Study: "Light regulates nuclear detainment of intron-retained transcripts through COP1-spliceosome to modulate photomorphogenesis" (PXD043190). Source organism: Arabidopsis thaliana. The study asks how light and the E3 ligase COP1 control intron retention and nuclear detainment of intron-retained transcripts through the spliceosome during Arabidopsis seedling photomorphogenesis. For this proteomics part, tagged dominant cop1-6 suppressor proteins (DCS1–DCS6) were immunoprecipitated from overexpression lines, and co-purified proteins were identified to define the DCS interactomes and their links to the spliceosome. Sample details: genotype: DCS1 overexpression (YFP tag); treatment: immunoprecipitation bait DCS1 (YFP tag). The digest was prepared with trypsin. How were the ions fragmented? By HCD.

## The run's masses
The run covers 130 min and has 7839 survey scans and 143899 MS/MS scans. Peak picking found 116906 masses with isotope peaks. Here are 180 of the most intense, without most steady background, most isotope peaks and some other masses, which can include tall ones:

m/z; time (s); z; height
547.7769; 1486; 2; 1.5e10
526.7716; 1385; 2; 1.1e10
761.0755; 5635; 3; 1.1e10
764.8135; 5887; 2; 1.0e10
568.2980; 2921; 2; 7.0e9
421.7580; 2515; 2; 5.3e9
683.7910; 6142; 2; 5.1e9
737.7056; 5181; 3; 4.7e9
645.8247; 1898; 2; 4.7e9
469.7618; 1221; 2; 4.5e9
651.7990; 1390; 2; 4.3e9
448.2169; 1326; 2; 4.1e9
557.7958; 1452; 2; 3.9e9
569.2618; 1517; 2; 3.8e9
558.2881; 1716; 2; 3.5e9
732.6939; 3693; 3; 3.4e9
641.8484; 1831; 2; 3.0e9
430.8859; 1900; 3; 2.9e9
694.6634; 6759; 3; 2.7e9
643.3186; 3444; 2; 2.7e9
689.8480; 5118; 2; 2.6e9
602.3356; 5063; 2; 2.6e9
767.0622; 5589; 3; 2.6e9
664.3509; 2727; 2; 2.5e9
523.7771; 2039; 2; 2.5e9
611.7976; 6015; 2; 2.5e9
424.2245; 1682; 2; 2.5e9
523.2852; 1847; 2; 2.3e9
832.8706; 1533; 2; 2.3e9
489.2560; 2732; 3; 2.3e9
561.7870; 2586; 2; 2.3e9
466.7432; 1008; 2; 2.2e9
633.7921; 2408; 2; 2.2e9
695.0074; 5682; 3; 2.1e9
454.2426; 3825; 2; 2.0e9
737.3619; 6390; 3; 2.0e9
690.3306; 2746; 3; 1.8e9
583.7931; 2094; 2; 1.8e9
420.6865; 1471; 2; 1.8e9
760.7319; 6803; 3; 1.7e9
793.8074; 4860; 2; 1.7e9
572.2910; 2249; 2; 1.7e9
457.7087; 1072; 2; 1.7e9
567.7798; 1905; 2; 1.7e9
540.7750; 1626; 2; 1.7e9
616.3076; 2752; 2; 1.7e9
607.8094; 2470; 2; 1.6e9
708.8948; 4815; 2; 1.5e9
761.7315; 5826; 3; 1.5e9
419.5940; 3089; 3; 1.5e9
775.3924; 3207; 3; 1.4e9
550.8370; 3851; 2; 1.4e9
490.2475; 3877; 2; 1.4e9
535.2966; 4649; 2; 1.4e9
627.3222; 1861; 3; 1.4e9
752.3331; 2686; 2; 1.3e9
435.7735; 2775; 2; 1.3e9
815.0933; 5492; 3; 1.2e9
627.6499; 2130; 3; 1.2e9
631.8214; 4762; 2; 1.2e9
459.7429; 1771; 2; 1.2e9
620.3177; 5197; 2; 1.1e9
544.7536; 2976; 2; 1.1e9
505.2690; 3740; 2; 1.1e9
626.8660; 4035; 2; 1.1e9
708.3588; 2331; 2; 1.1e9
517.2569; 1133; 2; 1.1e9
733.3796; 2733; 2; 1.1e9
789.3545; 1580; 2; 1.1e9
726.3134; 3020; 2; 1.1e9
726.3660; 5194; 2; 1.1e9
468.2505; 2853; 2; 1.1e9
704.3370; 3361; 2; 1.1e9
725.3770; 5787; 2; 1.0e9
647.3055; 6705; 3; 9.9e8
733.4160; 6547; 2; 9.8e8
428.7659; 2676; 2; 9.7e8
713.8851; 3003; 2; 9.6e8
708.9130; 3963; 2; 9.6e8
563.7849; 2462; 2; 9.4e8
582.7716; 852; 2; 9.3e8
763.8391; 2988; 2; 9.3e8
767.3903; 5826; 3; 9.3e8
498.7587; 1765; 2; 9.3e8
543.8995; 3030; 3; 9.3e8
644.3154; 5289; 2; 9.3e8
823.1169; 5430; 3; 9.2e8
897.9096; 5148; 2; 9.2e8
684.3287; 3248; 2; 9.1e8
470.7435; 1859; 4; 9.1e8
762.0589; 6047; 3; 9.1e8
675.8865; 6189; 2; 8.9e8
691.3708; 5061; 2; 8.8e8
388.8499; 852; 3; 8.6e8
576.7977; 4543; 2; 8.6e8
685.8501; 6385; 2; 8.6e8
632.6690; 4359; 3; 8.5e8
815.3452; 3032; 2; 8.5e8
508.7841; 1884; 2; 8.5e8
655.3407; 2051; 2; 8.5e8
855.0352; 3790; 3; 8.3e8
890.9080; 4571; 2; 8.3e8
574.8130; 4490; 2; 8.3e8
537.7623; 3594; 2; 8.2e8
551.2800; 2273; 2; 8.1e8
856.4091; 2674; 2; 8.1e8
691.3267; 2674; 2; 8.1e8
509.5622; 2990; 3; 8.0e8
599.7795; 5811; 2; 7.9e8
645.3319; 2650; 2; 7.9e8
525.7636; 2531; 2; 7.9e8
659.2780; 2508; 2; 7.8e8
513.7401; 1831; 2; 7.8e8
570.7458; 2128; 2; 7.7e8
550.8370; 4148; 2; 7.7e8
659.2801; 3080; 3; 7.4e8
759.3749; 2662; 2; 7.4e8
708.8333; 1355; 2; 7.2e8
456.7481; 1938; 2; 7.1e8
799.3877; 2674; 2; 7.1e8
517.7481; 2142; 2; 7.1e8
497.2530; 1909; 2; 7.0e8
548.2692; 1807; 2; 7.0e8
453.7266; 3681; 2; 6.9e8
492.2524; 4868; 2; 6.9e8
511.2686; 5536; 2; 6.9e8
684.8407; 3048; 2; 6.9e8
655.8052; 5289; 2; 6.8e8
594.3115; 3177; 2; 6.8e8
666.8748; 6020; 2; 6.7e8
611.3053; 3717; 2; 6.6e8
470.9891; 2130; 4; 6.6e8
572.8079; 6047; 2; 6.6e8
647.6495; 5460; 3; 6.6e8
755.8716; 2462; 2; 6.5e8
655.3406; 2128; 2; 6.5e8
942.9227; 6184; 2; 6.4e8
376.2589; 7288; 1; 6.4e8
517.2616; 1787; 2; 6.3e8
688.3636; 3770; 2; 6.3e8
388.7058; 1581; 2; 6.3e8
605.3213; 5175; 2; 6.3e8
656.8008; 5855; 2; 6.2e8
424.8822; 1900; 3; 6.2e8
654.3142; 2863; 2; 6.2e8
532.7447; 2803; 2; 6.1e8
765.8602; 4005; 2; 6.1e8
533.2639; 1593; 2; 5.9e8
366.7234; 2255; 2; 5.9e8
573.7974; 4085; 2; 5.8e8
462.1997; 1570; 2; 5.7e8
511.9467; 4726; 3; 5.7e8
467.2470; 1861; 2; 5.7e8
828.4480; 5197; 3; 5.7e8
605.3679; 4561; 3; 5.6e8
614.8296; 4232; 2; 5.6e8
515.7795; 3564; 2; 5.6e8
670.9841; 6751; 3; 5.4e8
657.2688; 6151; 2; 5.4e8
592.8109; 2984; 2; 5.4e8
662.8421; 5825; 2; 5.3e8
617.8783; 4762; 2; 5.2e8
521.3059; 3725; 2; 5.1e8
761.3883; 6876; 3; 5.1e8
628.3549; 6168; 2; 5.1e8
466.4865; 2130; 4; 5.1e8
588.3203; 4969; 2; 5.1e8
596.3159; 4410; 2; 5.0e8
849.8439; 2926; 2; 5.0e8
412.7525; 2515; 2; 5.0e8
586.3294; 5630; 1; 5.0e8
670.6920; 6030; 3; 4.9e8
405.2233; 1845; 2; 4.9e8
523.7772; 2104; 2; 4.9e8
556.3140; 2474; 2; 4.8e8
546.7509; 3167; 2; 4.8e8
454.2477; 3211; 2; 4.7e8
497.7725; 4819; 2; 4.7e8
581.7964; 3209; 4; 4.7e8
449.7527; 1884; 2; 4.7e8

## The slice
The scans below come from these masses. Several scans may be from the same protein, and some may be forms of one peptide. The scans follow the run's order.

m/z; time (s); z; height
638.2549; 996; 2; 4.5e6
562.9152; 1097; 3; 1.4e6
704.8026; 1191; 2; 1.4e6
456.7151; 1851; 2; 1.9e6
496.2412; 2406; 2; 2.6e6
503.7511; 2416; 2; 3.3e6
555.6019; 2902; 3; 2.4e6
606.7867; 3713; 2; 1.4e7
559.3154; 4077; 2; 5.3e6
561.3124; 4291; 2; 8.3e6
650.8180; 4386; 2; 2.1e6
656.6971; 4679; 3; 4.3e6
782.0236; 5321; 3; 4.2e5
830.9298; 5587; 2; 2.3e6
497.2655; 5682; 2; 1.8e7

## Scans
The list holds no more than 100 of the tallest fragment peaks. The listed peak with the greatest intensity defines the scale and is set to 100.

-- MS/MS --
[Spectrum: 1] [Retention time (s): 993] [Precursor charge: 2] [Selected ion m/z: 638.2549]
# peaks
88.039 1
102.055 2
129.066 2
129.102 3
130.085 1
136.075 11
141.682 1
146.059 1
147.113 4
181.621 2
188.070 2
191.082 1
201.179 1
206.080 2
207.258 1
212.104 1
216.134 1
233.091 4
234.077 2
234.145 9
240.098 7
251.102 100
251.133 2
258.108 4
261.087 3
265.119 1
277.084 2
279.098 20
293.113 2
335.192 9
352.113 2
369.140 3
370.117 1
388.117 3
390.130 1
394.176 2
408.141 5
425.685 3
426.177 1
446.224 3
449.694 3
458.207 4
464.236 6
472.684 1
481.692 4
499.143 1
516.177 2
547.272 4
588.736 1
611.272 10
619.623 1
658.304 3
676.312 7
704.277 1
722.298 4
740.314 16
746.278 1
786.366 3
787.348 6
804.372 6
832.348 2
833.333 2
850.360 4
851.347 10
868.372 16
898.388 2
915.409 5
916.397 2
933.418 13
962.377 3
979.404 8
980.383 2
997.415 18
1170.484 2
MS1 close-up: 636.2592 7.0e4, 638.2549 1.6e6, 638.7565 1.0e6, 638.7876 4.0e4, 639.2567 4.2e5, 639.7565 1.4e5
Peptide candidates:
- DYEQEM[Oxidation]ETSK, probability 99%
Protein: Actin-8 (ACT8, Q96293) (or a close relative)
What each peak is:
  88.039 a1
  102.055 imm. E
  129.102 y1-H2O
  130.085 y1-NH3
  136.075 imm. Y
  147.113 y1
  216.134 y2-H2O
  234.145 y2
  240.098 internal EQ-H2O
  251.102 a2
  258.108 internal EQ
  261.087 b2-H2O
  265.119 internal YE-CO
  277.084 internal EM[Oxidation]
  279.098 b2
  293.113 internal YE
  335.192 y3
  390.130 b3-H2O
  408.141 b3
  425.685 y7-H2O 2+
  426.177 y7-NH3 2+
  446.224 y4-H2O
  464.236 y4
  547.272 y5-CH4SO
  611.272 y5
  676.312 y6-CH4SO
  722.298 y6-H2O
  740.314 y6
  804.372 y7-CH4SO
  850.360 y7-H2O
  851.347 y7-NH3
  868.372 y7
  933.418 y8-CH4SO
  979.404 y8-H2O
  980.383 y8-NH3
  997.415 y8

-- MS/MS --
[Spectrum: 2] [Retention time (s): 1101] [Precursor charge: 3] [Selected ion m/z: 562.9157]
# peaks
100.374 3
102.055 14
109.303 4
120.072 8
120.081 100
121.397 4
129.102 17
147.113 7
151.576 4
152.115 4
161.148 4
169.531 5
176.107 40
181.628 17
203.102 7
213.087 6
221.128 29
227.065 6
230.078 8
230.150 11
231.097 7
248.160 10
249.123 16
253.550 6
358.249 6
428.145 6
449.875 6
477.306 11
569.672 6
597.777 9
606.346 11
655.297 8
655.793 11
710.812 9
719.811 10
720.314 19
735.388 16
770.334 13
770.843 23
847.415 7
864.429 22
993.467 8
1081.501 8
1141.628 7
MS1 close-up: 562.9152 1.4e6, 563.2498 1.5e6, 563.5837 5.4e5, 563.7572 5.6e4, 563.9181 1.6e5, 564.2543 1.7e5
Peptide candidates:
- FTEDNSEEEETKTK, probability 99%
Protein: E3 ubiquitin-protein ligase CSU1 (CSU1, Q9SY88)
What each peak is:
  102.055 imm. E
  120.081 imm. F
  129.102 y1-H2O
  147.113 y1
  203.102 internal TE-CO
  213.087 internal TE-H2O
  221.128 a2
  230.078 internal DN
  230.150 y2-H2O
  231.097 internal TE
  248.160 y2
  249.123 b2
  358.249 y3-H2O
  477.306 y4
  597.777 y10 2+
  606.346 y5
  655.297 y11 2+
  655.793 y11 2+ isotope
  710.812 y12-H2O 2+
  719.811 y12 2+
  735.388 y6
  770.334 y13 2+
  864.429 y7
  993.467 y8

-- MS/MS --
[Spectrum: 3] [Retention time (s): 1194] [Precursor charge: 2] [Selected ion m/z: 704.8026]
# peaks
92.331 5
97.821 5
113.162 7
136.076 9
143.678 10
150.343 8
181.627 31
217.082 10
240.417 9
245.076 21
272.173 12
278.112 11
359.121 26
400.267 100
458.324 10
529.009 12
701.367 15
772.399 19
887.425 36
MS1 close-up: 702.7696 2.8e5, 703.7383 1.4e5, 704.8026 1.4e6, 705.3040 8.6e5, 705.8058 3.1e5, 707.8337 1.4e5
Peptide candidates:
- DENYDAADDPRK, probability 99%
Protein: Cell division cycle 5-like protein (CDC5, P92948)
What each peak is:
  136.076 imm. Y
  217.082 a2
  245.076 b2
  278.112 internal NY
  359.121 b3
  400.267 y3
  701.367 y6
  772.399 y7
  887.425 y8

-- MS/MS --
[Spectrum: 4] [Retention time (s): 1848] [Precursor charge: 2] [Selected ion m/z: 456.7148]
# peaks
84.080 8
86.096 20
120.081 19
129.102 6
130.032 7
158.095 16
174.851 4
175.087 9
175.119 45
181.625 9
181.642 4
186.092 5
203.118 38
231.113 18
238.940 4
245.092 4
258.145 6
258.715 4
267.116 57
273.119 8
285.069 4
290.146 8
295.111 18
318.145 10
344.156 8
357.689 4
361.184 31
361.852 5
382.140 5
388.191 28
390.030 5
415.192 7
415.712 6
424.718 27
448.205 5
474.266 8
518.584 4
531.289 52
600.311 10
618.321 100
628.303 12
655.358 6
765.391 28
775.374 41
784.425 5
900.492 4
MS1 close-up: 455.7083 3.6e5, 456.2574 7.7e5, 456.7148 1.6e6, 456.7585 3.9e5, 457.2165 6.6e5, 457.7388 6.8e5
Peptide candidates:
- M[Oxidation]FSGIADR, probability 99%
Protein: Actin-8 (ACT8, Q96293) (or a close relative)
What each peak is:
  86.096 imm. L/I
  120.081 imm. F
  175.119 y1
  231.113 b2-CH4SO
  258.145 internal SGI
  267.116 a2
  273.119 y2-NH3
  290.146 y2
  295.111 b2
  318.145 b3-CH4SO
  344.156 y3-NH3
  361.184 y3
  382.140 b3
  424.718 prec-CH4SO 2+
  448.205 prec-NH3 2+
  474.266 y4
  531.289 y5
  600.311 y6-H2O
  618.321 y6
  765.391 y7

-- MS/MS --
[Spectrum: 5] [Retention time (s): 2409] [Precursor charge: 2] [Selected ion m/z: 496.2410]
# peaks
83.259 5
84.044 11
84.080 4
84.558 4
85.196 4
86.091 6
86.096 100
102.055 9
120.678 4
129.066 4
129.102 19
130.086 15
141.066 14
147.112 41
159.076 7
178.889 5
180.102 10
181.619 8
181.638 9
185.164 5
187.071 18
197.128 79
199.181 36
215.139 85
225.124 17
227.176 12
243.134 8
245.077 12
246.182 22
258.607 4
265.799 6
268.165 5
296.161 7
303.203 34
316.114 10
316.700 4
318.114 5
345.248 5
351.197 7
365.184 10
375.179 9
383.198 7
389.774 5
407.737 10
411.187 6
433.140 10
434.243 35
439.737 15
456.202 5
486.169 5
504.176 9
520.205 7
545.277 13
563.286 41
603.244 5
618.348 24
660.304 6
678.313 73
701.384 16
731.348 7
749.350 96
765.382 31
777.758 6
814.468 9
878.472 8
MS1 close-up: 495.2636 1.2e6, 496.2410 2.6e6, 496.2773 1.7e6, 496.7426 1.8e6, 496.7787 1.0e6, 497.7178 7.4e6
Peptide candidates:
- ELADEMGVK, probability 99%
Protein: Eukaryotic translation initiation factor 5B (AT9943_LOCUS5686, A0A7G2E3E1)
What each peak is:
  84.044 imm. E-H2O
  84.080 imm. K-NH3
  86.096 imm. L/I
  102.055 a1
  129.102 y1-H2O
  130.086 y1-NH3
  147.112 y1
  159.076 internal AD-CO
  187.071 internal AD
  215.139 a2
  225.124 b2-H2O
  243.134 b2
  245.077 internal DE
  246.182 y2
  296.161 b3-H2O
  303.203 y3
  316.114 internal ADE
  318.114 internal EMG
  375.179 y7 2+
  411.187 b4-H2O
  433.140 internal DEMG
  434.243 y4
  545.277 y5-H2O
  563.286 y5
  660.304 y6-H2O
  678.313 y6
  749.350 y7

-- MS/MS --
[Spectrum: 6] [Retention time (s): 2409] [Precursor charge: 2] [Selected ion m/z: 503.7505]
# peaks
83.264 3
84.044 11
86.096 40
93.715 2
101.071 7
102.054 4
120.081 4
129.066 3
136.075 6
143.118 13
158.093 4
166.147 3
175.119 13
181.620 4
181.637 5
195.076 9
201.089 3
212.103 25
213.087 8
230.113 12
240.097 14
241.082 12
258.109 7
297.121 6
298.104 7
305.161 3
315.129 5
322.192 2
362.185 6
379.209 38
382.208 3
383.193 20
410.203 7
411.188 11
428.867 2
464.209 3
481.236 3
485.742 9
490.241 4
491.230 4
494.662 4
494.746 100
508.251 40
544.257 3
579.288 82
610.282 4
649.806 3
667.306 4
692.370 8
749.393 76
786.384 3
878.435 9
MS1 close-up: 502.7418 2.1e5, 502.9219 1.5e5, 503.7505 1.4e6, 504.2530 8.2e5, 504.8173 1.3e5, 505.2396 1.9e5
Peptide candidates:
- QEGLAEGFR, probability 99%
Protein: Adenylylsulfatase HINT1 (HINT1, Q8GUN2)
What each peak is:
  84.044 imm. E-H2O
  86.096 imm. L/I
  101.071 a1
  102.054 imm. E
  120.081 imm. F
  158.093 y1-NH3
  175.119 y1
  201.089 internal AE
  230.113 a2
  240.097 b2-H2O
  241.082 b2-NH3
  258.109 b2
  297.121 b3-H2O
  298.104 b3-NH3
  305.161 y2-NH3
  315.129 b3
  362.185 y3-NH3
  379.209 y3
  410.203 b4-H2O
  411.188 b4-NH3
  481.236 b5-H2O
  490.241 y4-H2O
  494.746 prec-H2O 2+
  508.251 y4
  579.288 y5
  610.282 b6-H2O
  667.306 b7-H2O
  692.370 y6
  749.393 y7
  878.435 y8

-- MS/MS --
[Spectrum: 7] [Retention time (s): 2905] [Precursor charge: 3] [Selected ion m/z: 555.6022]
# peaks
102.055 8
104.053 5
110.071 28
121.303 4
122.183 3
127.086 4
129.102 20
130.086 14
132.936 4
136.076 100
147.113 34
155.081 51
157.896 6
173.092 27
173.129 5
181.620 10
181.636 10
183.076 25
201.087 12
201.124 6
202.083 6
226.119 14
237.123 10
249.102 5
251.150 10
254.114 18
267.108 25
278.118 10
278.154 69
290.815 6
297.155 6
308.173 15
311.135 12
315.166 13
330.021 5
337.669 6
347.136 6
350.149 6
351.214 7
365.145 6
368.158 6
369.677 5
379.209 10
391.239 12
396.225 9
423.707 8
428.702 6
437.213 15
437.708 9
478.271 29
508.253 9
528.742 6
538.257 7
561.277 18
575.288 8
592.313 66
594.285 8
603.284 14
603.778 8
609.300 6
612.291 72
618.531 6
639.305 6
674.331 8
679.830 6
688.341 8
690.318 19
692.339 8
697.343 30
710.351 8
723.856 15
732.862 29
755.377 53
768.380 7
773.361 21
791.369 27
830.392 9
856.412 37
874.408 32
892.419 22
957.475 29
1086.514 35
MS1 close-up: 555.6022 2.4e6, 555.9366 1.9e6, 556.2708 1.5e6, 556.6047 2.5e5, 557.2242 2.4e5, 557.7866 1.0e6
Peptide candidates:
- EAAGIHETTYNSIMK, probability 99%
Protein: Actin-8 (ACT8, Q96293) (or a close relative)
What each peak is:
  102.055 a1
  104.053 imm. M
  110.071 imm. H
  129.102 y1-H2O
  130.086 y1-NH3
  136.076 imm. Y
  147.113 y1
  173.092 a2
  173.129 internal SI-CO
  183.076 b2-H2O
  201.087 b2
  201.124 internal SI
  202.083 internal NS
  251.150 internal IH
  254.114 b3-H2O
  267.108 internal HE
  278.154 y2
  297.155 internal NSI-H2O
  308.173 internal GIH
  311.135 b4-H2O
  315.166 internal NSI
  347.136 internal YNS-H2O
  350.149 internal HET-H2O
  365.145 internal YNS
  368.158 internal HET
  369.677 y6-NH3 2+
  379.209 internal AGIH
  391.239 y3
  437.213 internal GIHE
  478.271 y4
  561.277 b6-H2O
  575.288 y5-NH3
  592.313 y5
  603.284 y10-H2O 2+
  603.778 y10-NH3 2+
  612.291 y10 2+
  688.341 y12-H2O 2+
  690.318 b7-H2O
  697.343 y12 2+
  723.856 y13-H2O 2+
  732.862 y13 2+
  755.377 y6
  768.380 y14 2+
  791.369 b8-H2O
  892.419 b9-H2O
  957.475 y8
  1086.514 y9

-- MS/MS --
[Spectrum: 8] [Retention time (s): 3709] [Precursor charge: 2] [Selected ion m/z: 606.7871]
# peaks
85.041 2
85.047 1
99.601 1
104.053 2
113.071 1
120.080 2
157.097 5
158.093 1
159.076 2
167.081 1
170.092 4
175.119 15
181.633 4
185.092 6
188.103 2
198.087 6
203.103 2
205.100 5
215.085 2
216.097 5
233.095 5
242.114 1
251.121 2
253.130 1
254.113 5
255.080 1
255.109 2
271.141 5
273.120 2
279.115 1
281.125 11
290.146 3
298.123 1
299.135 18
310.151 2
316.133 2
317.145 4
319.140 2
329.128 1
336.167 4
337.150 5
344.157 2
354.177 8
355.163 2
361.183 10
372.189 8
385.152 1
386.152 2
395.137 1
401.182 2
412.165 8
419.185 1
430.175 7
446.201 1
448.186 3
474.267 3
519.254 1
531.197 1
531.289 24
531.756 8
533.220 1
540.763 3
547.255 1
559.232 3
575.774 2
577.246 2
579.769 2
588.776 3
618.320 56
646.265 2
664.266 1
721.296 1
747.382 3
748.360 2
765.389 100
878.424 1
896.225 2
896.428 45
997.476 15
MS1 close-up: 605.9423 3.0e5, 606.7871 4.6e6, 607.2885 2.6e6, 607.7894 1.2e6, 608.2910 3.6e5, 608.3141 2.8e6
Relative to scan 4, this peptide measures about 300.14 Da heavier. Shared peaks include that scan's y1, y2, y3, y4, y5, y6 and y7.
Peptide candidates:
- GGTTMFSGIADR, probability 99%
Protein: Actin-8 (ACT8, Q96293) (or a close relative)
What each peak is:
  104.053 imm. M
  120.080 imm. F
  158.093 y1-NH3
  159.076 internal GT
  175.119 y1
  185.092 internal TT-H2O
  188.103 a3
  198.087 b3-H2O
  203.103 internal TT
  205.100 internal TM-CO
  215.085 internal TM-H2O
  216.097 b3
  233.095 internal TM
  251.121 internal MF-CO
  273.120 y2-NH3
  279.115 internal MF
  290.146 y2
  299.135 b4-H2O
  317.145 b4
  344.157 y3-NH3
  361.183 y3
  430.175 b5-H2O
  448.186 b5
  474.267 y4
  531.289 y5
  540.763 y10-H2O 2+
  577.246 b6-H2O
  618.320 y6
  721.296 b8-H2O
  747.382 y7-H2O
  748.360 y7-NH3
  765.389 y7
  878.424 y8-H2O
  896.428 y8
  997.476 y9

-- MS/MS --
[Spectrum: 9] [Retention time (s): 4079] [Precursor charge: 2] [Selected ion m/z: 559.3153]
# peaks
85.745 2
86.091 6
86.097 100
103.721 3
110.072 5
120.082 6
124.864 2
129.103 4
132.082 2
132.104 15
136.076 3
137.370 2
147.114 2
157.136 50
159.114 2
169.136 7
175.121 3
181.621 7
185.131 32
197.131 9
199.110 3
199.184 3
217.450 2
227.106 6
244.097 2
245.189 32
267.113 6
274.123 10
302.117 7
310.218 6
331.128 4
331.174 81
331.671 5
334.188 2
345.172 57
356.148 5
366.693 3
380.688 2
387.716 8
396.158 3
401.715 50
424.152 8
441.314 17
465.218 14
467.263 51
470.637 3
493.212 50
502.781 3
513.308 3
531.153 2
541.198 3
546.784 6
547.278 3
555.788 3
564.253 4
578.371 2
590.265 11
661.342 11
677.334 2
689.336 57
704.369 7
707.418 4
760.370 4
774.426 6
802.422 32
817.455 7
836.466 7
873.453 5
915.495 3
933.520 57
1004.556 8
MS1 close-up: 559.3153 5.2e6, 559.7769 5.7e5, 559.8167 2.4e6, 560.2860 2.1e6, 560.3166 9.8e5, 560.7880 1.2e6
Peptide candidates:
- IAPEEHPVLL, probability 99%
Protein: Actin-8 (ACT8, Q96293) (or a close relative)
What each peak is:
  86.097 imm. L/I
  110.072 imm. H
  132.104 y1
  157.136 a2
  169.136 internal PV-CO
  185.131 b2
  197.131 internal PV
  199.110 internal PE-CO
  227.106 internal PE
  245.189 y2
  267.113 internal EH
  310.218 internal PVL
  356.148 internal PEE
  396.158 internal EEH
  441.314 y4
  467.263 y8 2+
  493.212 internal PEEH
  502.781 y9 2+
  578.371 y5
  590.265 internal PEEHP
  677.334 b6
  689.336 internal PEEHPV
  707.418 y6
  836.466 y7
  873.453 b8
  933.520 y8
  1004.556 y9

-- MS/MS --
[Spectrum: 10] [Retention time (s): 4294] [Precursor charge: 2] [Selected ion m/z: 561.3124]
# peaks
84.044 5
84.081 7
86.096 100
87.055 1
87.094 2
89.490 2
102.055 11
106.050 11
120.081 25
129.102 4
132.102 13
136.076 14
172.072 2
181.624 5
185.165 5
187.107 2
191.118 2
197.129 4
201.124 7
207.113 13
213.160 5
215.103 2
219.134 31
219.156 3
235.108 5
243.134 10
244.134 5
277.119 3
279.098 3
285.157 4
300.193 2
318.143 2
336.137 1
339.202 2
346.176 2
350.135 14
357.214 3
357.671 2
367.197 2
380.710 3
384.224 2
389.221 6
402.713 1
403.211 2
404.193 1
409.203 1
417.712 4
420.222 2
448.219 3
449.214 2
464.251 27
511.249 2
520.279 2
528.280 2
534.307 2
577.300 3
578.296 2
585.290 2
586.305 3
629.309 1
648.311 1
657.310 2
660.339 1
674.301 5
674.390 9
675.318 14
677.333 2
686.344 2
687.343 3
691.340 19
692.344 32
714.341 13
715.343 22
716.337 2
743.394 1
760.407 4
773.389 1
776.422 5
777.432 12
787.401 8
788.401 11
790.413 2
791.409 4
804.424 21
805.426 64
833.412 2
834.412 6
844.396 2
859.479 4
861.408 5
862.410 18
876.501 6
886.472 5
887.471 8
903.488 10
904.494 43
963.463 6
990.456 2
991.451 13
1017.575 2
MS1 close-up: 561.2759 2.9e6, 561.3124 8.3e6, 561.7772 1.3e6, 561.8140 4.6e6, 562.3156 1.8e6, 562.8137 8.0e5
Peptide candidates:
- KDLYGNIVLS, probability 99%
Protein: Actin-8 (ACT8, Q96293) (or a close relative)
What each peak is:
  84.081 imm. K-NH3
  86.096 imm. L/I
  87.055 imm. N
  106.050 y1
  136.076 imm. Y
  201.124 y2-H2O
  219.134 y2
  244.134 b2
  285.157 internal GNI
  300.193 y3-H2O
  339.202 b3-H2O
  346.176 b6 2+
  357.214 b3
  384.224 internal GNIV
  402.713 b7 2+
  448.219 internal LYGN
  520.279 b4
  577.300 b5
  691.340 b6
  787.401 b7-NH3
  804.424 b7
  886.472 b8-NH3
  903.488 b8

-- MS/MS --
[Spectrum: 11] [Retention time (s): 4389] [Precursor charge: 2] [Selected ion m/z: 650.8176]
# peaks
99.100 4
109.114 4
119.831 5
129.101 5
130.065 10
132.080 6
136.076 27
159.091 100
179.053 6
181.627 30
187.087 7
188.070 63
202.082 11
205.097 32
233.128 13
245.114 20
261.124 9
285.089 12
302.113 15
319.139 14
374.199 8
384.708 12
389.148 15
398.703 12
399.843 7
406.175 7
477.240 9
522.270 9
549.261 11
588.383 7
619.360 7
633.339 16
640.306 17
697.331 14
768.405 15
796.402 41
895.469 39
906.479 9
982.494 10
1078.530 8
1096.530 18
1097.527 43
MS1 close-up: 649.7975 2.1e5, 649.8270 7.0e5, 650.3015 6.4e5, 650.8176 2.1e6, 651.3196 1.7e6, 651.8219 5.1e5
Peptide candidates:
- YPIEHGVVSNW, probability 99%
Protein: Actin-8 (ACT8, Q96293) (or a close relative)
What each peak is:
  136.076 imm. Y
  159.091 imm. W
  187.087 y1-H2O
  202.082 internal SN
  205.097 y1
  233.128 a2
  261.124 b2
  302.113 y2-NH3
  319.139 y2
  389.148 y3-NH3
  398.703 b7 2+
  406.175 y3
  633.339 internal PIEHGV
  640.306 b5
  697.331 b6
  768.405 a7
  796.402 b7
  895.469 b8
  982.494 b9
  1078.530 b10-H2O
  1096.530 b10

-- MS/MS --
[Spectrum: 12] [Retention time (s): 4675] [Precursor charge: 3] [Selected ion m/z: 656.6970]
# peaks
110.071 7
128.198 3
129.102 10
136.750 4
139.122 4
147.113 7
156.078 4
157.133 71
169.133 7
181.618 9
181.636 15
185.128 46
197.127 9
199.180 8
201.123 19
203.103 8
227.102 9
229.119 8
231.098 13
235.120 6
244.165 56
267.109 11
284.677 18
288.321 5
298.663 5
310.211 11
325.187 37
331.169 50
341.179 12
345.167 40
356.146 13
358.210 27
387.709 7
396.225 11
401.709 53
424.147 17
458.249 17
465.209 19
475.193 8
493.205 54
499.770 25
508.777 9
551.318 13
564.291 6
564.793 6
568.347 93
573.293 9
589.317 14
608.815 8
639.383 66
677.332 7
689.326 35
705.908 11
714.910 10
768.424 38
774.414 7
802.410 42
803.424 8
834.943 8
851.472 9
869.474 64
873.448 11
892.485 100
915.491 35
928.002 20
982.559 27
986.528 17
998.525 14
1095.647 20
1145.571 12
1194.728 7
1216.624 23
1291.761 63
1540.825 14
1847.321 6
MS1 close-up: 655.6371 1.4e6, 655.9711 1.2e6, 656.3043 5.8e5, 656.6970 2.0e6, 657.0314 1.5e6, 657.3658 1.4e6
Against scan 9, this peptide measures about 850.45 Da heavier. Recurring here: scan 9's b2, b6 and b8. Moved by the same mass, divided by the ion's charge: scan 9's y1 to 982.559 (y9 here), y2 to 1095.647 (y10 here), y4 to 1291.761 (y12 here), y8 2+ to 892.485 (y16 2+ here), y9 2+ to 928.002 (y17 2+ here).
Peptide candidates:
- IAPEEHPVLLTEAPLNPK, probability 99%
Protein: Actin-8 (ACT8, Q96293) (or a close relative)
What each peak is:
  110.071 imm. H
  129.102 y1-H2O
  147.113 y1
  157.133 a2
  169.133 internal PV-CO
  185.128 b2
  197.127 internal PV
  203.103 internal TE-CO
  227.102 internal PE
  231.098 internal TE
  235.120 internal HP
  244.165 y2
  267.109 internal EH
  284.677 y5 2+
  310.211 internal PVL
  325.187 internal PLN
  341.179 y3-NH3
  356.146 internal PEE
  358.210 y3
  396.225 internal APLN
  493.205 internal PEEH
  551.318 y5-NH3
  568.347 y5
  639.383 y6
  677.332 b6
  689.326 internal PEEHPV
  705.908 y13-H2O 2+
  714.910 y13 2+
  768.424 y7
  834.943 y15-H2O 2+
  851.472 y8-H2O
  869.474 y8
  873.448 b8
  892.485 y16 2+
  928.002 y17 2+
  982.559 y9
  986.528 b9
  1095.647 y10
  1291.761 y12
  1540.825 y14-NH3

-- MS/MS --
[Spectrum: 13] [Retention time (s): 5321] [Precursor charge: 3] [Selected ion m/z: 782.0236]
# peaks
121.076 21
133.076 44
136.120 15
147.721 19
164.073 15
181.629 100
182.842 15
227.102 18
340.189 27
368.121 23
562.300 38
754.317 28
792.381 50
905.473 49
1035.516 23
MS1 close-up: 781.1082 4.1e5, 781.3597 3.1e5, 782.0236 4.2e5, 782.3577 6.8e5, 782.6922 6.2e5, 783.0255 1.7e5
Peptide candidates:
- M[Oxidation]GYASDLLAENEELTEGSAATR, probability 60%
Protein: Cell division cycle 5-like protein (CDC5, P92948), if the peptide is right
What each peak is:
  368.121 b3
  562.300 y6
  754.317 b7
  792.381 y8
  905.473 y9

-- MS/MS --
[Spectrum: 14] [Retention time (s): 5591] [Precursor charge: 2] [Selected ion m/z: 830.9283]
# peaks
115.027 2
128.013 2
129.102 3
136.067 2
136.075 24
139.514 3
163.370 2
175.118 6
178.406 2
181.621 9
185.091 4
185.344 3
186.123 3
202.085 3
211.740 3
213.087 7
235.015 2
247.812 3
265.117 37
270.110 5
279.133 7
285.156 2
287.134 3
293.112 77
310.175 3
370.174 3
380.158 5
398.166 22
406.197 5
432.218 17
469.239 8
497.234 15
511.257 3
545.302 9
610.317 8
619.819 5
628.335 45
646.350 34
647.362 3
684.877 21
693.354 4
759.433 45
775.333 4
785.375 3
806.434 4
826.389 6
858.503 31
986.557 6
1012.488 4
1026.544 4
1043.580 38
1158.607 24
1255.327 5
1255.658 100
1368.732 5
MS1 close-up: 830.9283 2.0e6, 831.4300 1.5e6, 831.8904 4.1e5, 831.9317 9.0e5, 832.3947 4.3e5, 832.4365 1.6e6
Peptide candidates:
- YELPDGQVITIGAER, probability 99%
Protein: Actin-8 (ACT8, Q96293) (or a close relative)
What each peak is:
  136.075 imm. Y
  175.118 y1
  185.091 internal PD-CO
  213.087 internal PD
  265.117 a2
  285.156 internal GQV
  287.134 y2-NH3
  293.112 b2
  398.166 internal PDGQ
  406.197 b3
  432.218 y4
  497.234 internal PDGQV
  545.302 y5
  610.317 internal PDGQVI
  619.819 y12-NH3 2+
  628.335 y12 2+
  646.350 y6
  684.877 y13 2+
  759.433 y7
  858.503 y8
  986.557 y9
  1043.580 y10
  1158.607 y11
  1255.658 y12
  1368.732 y13

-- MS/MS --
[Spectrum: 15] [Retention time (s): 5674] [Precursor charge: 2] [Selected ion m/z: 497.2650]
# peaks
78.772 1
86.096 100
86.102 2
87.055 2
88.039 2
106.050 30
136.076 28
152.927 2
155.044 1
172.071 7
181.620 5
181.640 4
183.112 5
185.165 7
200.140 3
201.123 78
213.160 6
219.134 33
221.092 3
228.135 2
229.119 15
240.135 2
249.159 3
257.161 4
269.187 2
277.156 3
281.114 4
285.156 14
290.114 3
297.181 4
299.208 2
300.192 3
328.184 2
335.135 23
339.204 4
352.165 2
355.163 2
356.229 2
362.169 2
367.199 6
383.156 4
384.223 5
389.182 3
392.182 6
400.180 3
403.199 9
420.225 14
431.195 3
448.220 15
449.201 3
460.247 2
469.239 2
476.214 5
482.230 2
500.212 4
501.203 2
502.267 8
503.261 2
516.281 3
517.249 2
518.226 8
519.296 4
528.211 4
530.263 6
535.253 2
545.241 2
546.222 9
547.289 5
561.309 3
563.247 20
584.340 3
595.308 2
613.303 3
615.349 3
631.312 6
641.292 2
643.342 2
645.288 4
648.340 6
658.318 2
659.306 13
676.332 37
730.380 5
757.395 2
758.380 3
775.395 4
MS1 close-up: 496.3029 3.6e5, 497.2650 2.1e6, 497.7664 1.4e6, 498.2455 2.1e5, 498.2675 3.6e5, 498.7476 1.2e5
Against scan 10, this peptide measures about 128.09 Da lighter. Shared peaks include that scan's y1 and y2. Shifted by that mass: scan 10's b3 to 229.119 (b2 here), b4 to 392.182 (b3 here), b5 to 449.201 (b4 here), b6 to 563.247 (b5 here), b7 to 676.332 (b6 here).
Peptide candidates:
- DLYGNIVLS, probability 99%
Protein: Actin-8 (ACT8, Q96293) (or a close relative)
What each peak is:
  86.096 imm. L/I
  87.055 imm. N
  88.039 a1
  106.050 y1
  136.076 imm. Y
  172.071 internal GN
  185.165 internal IV-CO
  200.140 internal NI-CO
  201.123 a2
  213.160 internal IV
  219.134 y2
  221.092 internal YG
  228.135 internal NI
  229.119 b2
  249.159 internal LY-CO
  277.156 internal LY
  285.156 internal GNI
  300.192 y3-H2O
  335.135 internal YGN
  384.223 internal GNIV
  392.182 b3
  431.195 b4-H2O
  448.220 internal LYGN
  449.201 b4
  535.253 a5
  545.241 b5-H2O
  546.222 b5-NH3
  563.247 b5
  584.340 y6-H2O
  648.340 a6
  658.318 b6-H2O
  659.306 b6-NH3
  676.332 b6
  757.395 b7-H2O
  758.380 b7-NH3
  775.395 b7

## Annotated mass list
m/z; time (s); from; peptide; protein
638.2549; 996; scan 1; DYEQEM[Oxidation]ETSK; ACT8 (or a close relative)
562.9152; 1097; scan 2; FTEDNSEEEETKTK; CSU1
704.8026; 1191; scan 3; DENYDAADDPRK; CDC5
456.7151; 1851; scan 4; M[Oxidation]FSGIADR; ACT8 (or a close relative)
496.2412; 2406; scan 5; ELADEMGVK; Eukaryotic translation initiation factor 5B (A0A7G2E3E1)
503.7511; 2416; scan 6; QEGLAEGFR; HINT1
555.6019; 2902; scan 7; EAAGIHETTYNSIMK; ACT8 (or a close relative)
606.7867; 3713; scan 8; GGTTMFSGIADR; ACT8 (or a close relative)
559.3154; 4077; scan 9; IAPEEHPVLL; ACT8 (or a close relative)
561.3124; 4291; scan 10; KDLYGNIVLS; ACT8 (or a close relative)
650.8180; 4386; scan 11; YPIEHGVVSNW; ACT8 (or a close relative)
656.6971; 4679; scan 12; IAPEEHPVLLTEAPLNPK; ACT8 (or a close relative)
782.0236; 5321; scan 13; M[Oxidation]GYASDLLAENEELTEGSAATR (uncertain); CDC5, if the peptide is right
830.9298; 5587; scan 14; YELPDGQVITIGAER; ACT8 (or a close relative)
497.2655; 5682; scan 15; DLYGNIVLS; ACT8 (or a close relative)

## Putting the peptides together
- Scans 1, 4, 7, 8, 9, 10, 11, 12, 14 and 15: 10 peptides of Actin-8 (ACT8, Q96293). These scans cover residues 71-81, 98-115, 224-233, 242-256, 272-286 and 293-314 of its 377 residues. Each could also come from a close relative.